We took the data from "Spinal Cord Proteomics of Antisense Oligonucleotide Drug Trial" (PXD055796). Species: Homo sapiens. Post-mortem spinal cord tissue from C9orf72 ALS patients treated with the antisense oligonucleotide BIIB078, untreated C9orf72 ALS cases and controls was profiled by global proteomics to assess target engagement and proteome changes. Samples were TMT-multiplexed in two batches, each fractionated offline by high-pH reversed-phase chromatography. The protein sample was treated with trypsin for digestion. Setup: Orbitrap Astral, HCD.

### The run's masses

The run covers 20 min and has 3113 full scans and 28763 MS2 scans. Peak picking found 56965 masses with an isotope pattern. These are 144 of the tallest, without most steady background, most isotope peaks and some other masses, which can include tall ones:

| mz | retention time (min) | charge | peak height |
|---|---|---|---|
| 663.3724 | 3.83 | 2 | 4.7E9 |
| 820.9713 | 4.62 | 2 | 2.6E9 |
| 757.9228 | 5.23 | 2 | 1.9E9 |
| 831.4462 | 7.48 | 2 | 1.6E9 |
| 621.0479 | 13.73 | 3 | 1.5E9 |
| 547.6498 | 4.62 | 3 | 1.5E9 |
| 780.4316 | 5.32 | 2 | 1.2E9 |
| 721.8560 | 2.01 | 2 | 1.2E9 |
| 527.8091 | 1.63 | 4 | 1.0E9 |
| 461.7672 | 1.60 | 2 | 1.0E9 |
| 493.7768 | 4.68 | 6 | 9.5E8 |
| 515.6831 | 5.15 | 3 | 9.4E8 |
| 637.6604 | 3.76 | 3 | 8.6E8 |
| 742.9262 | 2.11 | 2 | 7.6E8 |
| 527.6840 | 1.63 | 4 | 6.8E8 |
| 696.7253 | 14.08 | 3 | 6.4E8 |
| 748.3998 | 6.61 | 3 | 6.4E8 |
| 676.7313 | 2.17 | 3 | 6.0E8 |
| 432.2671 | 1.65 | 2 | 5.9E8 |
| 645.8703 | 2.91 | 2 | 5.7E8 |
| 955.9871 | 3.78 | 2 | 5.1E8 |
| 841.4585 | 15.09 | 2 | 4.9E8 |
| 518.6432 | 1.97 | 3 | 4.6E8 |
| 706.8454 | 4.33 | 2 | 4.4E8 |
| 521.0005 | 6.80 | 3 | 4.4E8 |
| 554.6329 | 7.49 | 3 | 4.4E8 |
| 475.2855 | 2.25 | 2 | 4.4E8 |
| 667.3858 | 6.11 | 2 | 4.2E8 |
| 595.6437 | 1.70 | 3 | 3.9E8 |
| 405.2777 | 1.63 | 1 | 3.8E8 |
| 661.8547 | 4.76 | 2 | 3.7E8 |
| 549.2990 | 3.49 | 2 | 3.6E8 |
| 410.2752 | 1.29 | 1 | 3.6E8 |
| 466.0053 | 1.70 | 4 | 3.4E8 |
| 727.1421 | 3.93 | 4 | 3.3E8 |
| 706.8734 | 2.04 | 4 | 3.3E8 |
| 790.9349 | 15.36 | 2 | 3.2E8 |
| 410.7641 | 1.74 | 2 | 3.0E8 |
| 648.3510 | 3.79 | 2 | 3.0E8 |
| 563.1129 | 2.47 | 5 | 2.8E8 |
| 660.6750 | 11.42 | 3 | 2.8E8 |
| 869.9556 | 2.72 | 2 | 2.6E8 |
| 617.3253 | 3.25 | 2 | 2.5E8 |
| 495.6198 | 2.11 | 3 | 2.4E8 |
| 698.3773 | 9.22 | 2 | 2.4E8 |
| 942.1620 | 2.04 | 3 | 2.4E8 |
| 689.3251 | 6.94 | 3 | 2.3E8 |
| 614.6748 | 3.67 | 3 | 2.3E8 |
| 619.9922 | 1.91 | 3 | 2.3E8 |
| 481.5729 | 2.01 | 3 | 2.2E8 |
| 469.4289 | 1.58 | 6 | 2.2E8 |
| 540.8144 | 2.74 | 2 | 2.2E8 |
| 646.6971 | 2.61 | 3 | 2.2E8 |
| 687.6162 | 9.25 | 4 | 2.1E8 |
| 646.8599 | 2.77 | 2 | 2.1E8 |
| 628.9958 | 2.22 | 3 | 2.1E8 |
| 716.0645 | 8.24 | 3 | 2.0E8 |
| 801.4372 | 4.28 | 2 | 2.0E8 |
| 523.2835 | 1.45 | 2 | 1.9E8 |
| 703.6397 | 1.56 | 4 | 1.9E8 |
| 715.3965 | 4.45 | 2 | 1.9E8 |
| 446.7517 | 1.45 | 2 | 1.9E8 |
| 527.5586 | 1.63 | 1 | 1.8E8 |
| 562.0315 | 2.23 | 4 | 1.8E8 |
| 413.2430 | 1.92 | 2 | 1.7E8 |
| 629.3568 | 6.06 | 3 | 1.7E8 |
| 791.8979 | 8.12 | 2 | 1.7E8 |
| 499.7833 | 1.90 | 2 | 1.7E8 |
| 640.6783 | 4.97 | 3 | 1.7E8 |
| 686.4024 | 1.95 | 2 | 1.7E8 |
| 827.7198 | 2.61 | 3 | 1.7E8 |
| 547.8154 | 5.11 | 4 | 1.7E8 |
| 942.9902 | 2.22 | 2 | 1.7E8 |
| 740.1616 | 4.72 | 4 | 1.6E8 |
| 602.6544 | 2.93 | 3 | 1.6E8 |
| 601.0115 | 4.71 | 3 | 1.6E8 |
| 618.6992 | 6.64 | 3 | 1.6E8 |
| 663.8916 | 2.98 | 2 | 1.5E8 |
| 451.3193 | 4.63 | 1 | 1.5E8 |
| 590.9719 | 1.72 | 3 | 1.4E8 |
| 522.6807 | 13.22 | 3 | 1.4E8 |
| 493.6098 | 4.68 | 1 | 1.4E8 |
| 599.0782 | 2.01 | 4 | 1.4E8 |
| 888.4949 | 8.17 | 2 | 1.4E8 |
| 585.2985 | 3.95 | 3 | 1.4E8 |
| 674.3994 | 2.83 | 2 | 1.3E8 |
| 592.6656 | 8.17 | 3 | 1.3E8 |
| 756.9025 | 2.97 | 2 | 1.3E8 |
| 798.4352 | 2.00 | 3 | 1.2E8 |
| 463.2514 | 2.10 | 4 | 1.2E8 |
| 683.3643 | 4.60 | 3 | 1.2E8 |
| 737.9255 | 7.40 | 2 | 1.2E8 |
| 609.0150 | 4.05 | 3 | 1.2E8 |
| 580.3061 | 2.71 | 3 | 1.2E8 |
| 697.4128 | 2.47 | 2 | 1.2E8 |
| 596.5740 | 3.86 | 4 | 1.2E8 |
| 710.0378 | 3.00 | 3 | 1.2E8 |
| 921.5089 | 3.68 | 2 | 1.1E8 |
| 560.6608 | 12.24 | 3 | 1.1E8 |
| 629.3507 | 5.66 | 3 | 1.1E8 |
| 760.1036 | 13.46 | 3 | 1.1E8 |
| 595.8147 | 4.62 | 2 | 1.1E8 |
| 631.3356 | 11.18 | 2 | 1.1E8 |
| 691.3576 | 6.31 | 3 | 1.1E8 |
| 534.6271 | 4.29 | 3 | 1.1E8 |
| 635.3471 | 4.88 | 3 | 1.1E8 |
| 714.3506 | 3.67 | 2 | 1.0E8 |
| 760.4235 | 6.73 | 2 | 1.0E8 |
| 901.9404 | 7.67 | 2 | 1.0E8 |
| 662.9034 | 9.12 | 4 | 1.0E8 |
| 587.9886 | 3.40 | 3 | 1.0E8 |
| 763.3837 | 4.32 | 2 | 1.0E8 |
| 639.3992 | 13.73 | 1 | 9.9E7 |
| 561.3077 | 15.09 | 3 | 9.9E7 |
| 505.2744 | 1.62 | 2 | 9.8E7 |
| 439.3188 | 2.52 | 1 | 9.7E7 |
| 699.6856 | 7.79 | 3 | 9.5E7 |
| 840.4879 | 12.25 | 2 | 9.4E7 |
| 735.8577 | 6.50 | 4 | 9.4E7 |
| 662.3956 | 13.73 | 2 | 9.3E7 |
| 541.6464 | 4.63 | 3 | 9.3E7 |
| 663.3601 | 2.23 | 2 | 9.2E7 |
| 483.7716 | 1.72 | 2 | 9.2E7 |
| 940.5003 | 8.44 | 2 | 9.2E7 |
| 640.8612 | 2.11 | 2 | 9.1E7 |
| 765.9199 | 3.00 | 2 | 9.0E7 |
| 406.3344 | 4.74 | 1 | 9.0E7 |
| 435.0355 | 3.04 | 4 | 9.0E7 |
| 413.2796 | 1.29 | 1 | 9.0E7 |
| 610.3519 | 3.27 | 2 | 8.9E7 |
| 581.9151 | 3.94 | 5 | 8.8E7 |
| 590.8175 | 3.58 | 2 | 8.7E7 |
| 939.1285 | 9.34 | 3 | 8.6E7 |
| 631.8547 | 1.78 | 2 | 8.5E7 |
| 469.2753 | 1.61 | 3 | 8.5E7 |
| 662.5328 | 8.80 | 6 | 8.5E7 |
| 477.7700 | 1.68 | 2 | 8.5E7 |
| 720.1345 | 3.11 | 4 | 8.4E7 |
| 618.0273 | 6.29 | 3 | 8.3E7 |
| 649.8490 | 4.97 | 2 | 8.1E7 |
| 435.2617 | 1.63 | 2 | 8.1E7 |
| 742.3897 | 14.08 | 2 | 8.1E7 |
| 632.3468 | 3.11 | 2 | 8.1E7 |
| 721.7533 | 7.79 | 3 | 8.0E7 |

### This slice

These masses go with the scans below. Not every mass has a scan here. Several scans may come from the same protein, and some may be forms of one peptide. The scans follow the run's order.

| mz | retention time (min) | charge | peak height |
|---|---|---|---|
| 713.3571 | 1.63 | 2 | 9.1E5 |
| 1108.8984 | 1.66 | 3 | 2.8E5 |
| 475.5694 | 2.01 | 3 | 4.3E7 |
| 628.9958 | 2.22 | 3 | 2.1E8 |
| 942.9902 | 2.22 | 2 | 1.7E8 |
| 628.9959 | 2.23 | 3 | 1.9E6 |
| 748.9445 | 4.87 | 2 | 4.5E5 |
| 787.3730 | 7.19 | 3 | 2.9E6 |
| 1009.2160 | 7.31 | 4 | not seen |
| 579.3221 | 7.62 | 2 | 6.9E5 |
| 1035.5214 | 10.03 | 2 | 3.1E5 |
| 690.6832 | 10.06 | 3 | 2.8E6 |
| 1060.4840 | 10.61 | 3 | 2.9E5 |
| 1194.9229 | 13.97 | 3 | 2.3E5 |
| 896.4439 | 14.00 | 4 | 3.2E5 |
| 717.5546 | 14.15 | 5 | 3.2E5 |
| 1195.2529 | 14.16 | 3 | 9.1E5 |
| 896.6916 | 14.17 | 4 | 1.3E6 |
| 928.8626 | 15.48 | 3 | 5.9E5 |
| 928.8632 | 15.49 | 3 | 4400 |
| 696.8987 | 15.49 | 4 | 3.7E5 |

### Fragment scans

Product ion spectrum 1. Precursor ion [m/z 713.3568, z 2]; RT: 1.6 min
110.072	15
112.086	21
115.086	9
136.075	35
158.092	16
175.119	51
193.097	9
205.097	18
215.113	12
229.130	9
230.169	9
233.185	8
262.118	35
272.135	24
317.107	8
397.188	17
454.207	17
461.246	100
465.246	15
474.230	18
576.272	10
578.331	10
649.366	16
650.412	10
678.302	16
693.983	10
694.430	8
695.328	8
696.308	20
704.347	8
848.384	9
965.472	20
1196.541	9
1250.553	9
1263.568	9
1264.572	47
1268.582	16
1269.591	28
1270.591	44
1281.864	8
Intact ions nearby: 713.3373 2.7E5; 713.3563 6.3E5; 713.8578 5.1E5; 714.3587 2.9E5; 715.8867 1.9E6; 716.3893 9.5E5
Interpretation: [+304.2071]-C[+57.0215]IASNDAGSAR, probability 0.99
Assigned peaks:
112.086	immonium R-NH3
158.092	y1-NH3
175.119	y1
229.130	y2-NH3
317.107	internal SND
461.246	y5
465.246	b1
576.272	y6
578.331	b2
649.366	b3
704.347	prec-H2O 2+
848.384	y9
965.472	b6

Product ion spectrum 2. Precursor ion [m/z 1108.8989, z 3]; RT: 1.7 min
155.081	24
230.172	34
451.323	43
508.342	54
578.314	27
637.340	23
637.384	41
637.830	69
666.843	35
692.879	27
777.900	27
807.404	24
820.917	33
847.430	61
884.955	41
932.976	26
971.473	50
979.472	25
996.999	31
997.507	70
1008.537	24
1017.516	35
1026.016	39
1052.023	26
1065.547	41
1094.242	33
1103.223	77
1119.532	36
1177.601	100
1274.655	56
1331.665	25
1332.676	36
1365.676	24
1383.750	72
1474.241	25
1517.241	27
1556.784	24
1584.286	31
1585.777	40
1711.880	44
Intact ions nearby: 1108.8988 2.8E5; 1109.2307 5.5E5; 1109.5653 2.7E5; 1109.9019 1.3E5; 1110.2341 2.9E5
Interpretation: unidentified

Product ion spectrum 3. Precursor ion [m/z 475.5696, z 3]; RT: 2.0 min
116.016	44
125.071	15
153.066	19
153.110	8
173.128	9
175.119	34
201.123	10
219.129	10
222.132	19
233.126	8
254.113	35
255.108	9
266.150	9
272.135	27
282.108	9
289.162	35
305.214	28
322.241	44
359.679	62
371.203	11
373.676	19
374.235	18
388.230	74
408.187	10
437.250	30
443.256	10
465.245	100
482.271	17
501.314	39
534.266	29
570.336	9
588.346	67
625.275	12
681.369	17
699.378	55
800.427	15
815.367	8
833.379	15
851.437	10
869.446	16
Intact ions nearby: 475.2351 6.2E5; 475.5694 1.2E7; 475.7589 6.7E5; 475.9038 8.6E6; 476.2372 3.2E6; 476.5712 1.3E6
Interpretation: [+304.2071]-C[+57.0215]C[+57.0215]TE[-18.0106]SLVNR, probability 0.85
Assigned peaks:
173.128	internal SL-CO
175.119	y1
201.123	internal SL
272.135	y2-NH3
289.162	y2
305.214	tag ion
371.203	y3-NH3
388.230	y3
437.250	a1
465.245	b1
501.314	y4
570.336	y5-H2O
588.346	y5
625.275	b2
681.369	y6-H2O
699.378	y6
800.427	y7

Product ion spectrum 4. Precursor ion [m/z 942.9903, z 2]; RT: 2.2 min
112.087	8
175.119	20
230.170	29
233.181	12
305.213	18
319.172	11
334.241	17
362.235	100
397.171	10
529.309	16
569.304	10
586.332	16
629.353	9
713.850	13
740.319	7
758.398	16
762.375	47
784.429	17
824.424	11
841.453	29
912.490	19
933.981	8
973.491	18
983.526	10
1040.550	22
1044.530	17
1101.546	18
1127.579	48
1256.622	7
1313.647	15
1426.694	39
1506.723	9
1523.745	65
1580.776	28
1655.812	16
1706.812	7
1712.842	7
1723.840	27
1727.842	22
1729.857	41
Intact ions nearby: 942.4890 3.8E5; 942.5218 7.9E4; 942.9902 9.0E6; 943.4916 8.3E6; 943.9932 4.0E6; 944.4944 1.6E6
Interpretation: [+304.2071]-GPP[+15.9949]GESGAAGPTGPIGSR, probability 0.90
Assigned peaks:
112.087	immonium R-NH3
175.119	y1
305.213	tag ion
319.172	y3
334.241	a1
362.235	b1
397.171	internal PP[+15.9949]GE
529.309	y5
569.304	y6-NH3
586.332	y6
629.353	b4
713.850	y16 2+
758.398	b5
762.375	y17 2+
784.429	y8
824.424	y9-NH3
841.453	y9
912.490	y10
933.981	prec-H2O 2+
973.491	b8
983.526	y11
1040.550	y12
1044.530	b9
1101.546	b10
1127.579	y13
1256.622	y14
1313.647	y15
1426.694	y16
1506.723	y17-NH3
1523.745	y17

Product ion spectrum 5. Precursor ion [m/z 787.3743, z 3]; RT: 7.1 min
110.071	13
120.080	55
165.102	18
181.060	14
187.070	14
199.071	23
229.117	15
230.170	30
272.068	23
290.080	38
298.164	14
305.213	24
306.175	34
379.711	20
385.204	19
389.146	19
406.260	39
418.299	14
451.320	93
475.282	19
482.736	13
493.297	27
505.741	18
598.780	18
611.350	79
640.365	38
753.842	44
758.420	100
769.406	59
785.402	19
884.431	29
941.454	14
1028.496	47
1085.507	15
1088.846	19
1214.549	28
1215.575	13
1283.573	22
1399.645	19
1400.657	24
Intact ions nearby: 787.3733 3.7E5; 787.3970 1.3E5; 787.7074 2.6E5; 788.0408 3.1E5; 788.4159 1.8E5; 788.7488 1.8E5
Interpretation: [+304.2071]-TSFEDGSGEC[+57.0215]EVFC[+57.0215]K[+304.2071], probability 0.99
Assigned peaks:
120.080	immonium F
187.070	internal GE
229.117	internal EV
272.068	internal EC[+57.0215]-H2O
290.080	internal EC[+57.0215]
305.213	tag ion
306.175	y2 2+
379.711	y3 2+
389.146	internal C[+57.0215]EV
406.260	b1
451.320	y1
475.282	b2-H2O
493.297	b2
611.350	y2
640.365	b3
758.420	y3
769.406	b4
884.431	b5
941.454	b6
1028.496	b7
1085.507	b8
1214.549	b9

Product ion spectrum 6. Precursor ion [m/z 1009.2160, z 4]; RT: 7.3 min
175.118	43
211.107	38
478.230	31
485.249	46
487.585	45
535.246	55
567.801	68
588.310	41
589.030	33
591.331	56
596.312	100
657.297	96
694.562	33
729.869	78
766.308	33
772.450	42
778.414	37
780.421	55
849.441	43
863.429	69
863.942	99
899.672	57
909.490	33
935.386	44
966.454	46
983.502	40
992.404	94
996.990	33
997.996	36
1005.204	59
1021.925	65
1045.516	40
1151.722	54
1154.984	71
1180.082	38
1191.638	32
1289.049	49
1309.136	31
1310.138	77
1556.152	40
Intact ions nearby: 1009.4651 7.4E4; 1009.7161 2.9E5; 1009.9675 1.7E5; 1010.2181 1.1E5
Interpretation: [+304.2071]-GPQGHQGPAGPP[+15.9949]GPP[+15.9949]GP[+15.9949]PGPP[+15.9949]GVSGGGYDFGYDGDFYR, probability 0.20 / [+304.2071]-GPQGHQGPAGP[+15.9949]PGPP[+15.9949]GPP[+15.9949]GPP[+15.9949]GVSGGGYDFGYDGDFYR, probability 0.20
Assigned peaks, assuming the first:
175.118	y1
211.107	internal PP[+15.9949]
478.230	internal PP[+15.9949]GPP[+15.9949]
485.249	y3
535.246	internal PP[+15.9949]GPP[+15.9949]G
567.801	b9 2+
596.312	b10 2+
657.297	y5
729.869	b13 2+
766.308	y13 2+
863.429	b16 2+
909.490	b6
935.386	y7
992.404	y8
996.990	b19 2+
1045.516	b20 2+
1154.984	y22 2+
1180.082	b23 2+
1309.136	b27 2+

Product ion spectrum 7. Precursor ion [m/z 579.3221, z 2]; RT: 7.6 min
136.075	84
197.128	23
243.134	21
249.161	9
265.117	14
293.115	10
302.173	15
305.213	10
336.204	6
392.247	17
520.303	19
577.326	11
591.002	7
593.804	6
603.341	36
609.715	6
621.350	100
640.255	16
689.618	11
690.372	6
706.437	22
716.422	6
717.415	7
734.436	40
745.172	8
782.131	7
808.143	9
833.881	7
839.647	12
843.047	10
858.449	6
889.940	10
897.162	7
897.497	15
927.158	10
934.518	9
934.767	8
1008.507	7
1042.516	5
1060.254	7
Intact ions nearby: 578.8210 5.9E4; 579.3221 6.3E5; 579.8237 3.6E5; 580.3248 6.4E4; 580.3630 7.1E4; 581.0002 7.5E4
Interpretation: [+304.2071]-SQTIYEI, probability 0.95
Assigned peaks:
136.075	immonium Y
243.134	y2-H2O
265.117	internal YE-CO
293.115	internal YE
305.213	tag ion
392.247	b1
520.303	b2
603.341	b3-H2O
621.350	b3
706.437	a4
716.422	b4-H2O
734.436	b4
897.497	b5

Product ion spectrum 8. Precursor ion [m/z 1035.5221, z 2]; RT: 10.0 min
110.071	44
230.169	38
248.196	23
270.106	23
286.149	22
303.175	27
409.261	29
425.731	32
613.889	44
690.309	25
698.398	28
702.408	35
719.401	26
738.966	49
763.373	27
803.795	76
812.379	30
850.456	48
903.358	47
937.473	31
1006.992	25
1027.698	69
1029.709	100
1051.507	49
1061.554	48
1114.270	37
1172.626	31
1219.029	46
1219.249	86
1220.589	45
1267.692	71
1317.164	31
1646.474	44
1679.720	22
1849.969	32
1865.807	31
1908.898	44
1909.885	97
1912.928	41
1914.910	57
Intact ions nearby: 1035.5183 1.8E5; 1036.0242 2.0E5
Interpretation: [+304.2071]-SLDTESLQEMISEQR, probability 0.90
Assigned peaks:
286.149	y2-NH3
303.175	y2
763.373	y6
850.456	b5
937.473	b6
1220.589	y10

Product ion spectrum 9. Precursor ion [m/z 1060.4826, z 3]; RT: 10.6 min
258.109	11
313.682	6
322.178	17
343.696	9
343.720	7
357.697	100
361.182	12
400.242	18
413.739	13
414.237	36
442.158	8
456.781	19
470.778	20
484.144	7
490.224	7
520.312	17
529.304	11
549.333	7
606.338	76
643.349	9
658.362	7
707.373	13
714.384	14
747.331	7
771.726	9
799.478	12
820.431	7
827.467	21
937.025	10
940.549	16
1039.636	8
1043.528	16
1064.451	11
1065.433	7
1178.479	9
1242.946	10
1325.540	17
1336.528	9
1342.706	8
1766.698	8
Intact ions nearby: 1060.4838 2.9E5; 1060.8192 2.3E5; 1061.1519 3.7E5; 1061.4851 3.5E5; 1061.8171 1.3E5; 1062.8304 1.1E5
Interpretation: [+304.2071]-SHNALLVGDMAYYDFNGEMEQEADR, probability 0.99
Assigned peaks:
258.109	internal EQ
322.178	b3 2+
357.697	b4 2+
361.182	y3
414.237	b5 2+
442.158	internal YYD
470.778	b6 2+
490.224	y4
520.312	b7 2+
529.304	b2
606.338	b9 2+
643.349	b3
707.373	b11 2+
714.384	b4
747.331	y6
799.478	a5
827.467	b5
940.549	b6
1039.636	b7
1178.479	y10
1325.540	y11
1342.706	b10
1766.698	y14

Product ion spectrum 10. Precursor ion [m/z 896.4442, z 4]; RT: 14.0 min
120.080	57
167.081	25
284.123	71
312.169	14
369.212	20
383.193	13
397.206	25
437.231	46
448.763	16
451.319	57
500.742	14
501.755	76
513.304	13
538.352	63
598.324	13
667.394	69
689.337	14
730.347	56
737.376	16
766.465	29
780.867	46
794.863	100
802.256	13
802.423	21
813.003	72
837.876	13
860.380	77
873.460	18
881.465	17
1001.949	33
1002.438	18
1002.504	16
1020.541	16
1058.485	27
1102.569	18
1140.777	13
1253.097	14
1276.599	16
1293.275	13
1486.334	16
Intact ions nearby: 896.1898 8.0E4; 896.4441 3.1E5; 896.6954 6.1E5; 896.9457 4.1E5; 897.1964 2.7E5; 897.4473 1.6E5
Interpretation: [+304.2071]-SHC[+57.0215]IAEVENDEMPADLPSLAADFVESK[+304.2071], probability 0.99
Assigned peaks:
120.080	immonium F
284.123	internal PAD
369.212	internal PSLA
397.206	internal PADL
437.231	b5 2+
448.763	y5-NH3 2+
451.319	y1
501.755	b6 2+
538.352	y2
667.394	y3
689.337	b3
730.347	b10 2+
766.465	y4
794.863	b11 2+
802.423	b4
860.380	b12 2+
873.460	b5
1001.949	b15 2+
1002.504	b6
1058.485	b16 2+

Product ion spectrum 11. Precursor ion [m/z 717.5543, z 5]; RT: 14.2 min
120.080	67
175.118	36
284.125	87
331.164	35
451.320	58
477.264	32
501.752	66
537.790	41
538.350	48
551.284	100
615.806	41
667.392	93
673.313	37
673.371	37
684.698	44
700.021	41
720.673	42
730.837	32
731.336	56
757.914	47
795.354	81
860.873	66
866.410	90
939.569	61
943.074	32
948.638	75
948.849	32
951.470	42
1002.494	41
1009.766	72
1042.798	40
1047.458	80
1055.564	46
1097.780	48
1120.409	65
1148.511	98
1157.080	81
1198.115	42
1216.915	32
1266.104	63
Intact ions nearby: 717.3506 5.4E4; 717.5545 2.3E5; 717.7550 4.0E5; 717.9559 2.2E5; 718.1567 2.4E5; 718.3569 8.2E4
Relative to scan 10, this peptide measures about 0.99 Da heavier. Recurring here: that scan's b6, b6 2+, y1, y2 and y3. Moved by the same mass, divided by the ion's charge: scan 10's b10 2+ to 730.837, b11 2+ to 795.354, b12 2+ to 860.873.
Interpretation: [+304.2071]-SHC[+57.0215]IAEVEN[+0.9840]DEMPADLPSLAADFVESK[+304.2071], probability 0.90
Assigned peaks:
120.080	immonium F
284.125	internal PAD
451.320	y1
501.752	b6 2+
538.350	y2
551.284	b7 2+
615.806	b8 2+
667.392	y3
673.313	b9 2+
730.837	b10 2+
731.336	b10 2+ isotope
795.354	b11 2+
860.873	b12 2+
1002.494	b6

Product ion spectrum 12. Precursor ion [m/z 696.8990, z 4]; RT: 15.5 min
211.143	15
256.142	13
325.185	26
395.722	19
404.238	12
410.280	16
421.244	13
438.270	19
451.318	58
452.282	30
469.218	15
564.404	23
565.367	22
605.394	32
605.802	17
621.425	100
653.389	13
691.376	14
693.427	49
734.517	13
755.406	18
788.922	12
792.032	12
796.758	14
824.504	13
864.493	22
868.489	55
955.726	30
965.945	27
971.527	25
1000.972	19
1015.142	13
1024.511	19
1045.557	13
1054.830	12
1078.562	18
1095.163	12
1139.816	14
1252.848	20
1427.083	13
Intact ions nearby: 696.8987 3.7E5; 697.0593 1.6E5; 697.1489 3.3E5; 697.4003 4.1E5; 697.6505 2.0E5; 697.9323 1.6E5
Interpretation: [+304.2071]-FLQGGGC[+57.0215]GQFSAVPLNLIGLK[+304.2071], probability 0.90
Assigned peaks:
325.185	internal PLN
438.270	internal PLNL
451.318	y1
452.282	b1
564.404	y2
565.367	b2
621.425	y3
693.427	b3
734.517	y4
864.493	b6
1024.511	b7

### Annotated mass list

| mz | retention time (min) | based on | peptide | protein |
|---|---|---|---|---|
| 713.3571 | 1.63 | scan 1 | [+304.2071]-C[+57.0215]IASNDAGSAR | JAM3 |
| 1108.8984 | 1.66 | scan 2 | unlabelled | - |
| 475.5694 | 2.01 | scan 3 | [+304.2071]-C[+57.0215]C[+57.0215]TE[-18.0106]SLVNR | ALB |
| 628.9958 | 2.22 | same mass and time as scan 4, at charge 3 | [+304.2071]-GPP[+15.9949]GESGAAGPTGPIGSR | COL1A2 |
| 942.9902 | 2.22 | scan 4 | [+304.2071]-GPP[+15.9949]GESGAAGPTGPIGSR | COL1A2 |
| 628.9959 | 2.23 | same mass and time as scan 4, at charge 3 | [+304.2071]-GPP[+15.9949]GESGAAGPTGPIGSR | COL1A2 |
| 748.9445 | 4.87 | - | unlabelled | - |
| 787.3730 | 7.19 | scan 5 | [+304.2071]-TSFEDGSGEC[+57.0215]EVFC[+57.0215]K[+304.2071] | HSPA4L |
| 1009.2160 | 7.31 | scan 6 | [+304.2071]-GPQGHQGPAGPP[+15.9949]GPP[+15.9949]GP[+15.9949]PGPP[+15.9949]GVSGGGYDFGYDGDFYR (only a guess) | COL1A2, if the peptide is right |
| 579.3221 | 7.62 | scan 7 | [+304.2071]-SQTIYEI | PSAT1 |
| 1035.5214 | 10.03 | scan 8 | [+304.2071]-SLDTESLQEMISEQR | LRSAM1 |
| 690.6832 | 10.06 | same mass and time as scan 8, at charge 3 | [+304.2071]-SLDTESLQEMISEQR | LRSAM1 |
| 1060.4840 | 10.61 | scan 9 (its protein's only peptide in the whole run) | [+304.2071]-SHNALLVGDMAYYDFNGEMEQEADR | ADD2 (rests on one peptide) |
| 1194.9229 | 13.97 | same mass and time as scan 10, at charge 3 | [+304.2071]-SHC[+57.0215]IAEVENDEMPADLPSLAADFVESK[+304.2071] | ALB |
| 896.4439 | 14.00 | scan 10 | [+304.2071]-SHC[+57.0215]IAEVENDEMPADLPSLAADFVESK[+304.2071] | ALB |
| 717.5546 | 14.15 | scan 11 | [+304.2071]-SHC[+57.0215]IAEVEN[+0.9840]DEMPADLPSLAADFVESK[+304.2071] | ALB |
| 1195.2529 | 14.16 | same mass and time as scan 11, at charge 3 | [+304.2071]-SHC[+57.0215]IAEVEN[+0.9840]DEMPADLPSLAADFVESK[+304.2071] | ALB |
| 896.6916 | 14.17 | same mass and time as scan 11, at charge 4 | [+304.2071]-SHC[+57.0215]IAEVEN[+0.9840]DEMPADLPSLAADFVESK[+304.2071] | ALB |
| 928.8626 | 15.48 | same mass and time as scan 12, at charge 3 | [+304.2071]-FLQGGGC[+57.0215]GQFSAVPLNLIGLK[+304.2071] | PSAT1 |
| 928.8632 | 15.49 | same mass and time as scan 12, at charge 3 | [+304.2071]-FLQGGGC[+57.0215]GQFSAVPLNLIGLK[+304.2071] | PSAT1 |
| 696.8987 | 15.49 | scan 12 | [+304.2071]-FLQGGGC[+57.0215]GQFSAVPLNLIGLK[+304.2071] | PSAT1 |

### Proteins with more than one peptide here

- Scans 3, 10 and 11: 2 peptides of Albumin (ALB, P02768). These scans cover residues 311-337 and 500-508 of its 609 residues.
- Scans 7 and 12: 2 peptides of Phosphoserine aminotransferase (PSAT1, Q9Y617). These scans cover residues 74-94 and 275-281 of its 370 residues.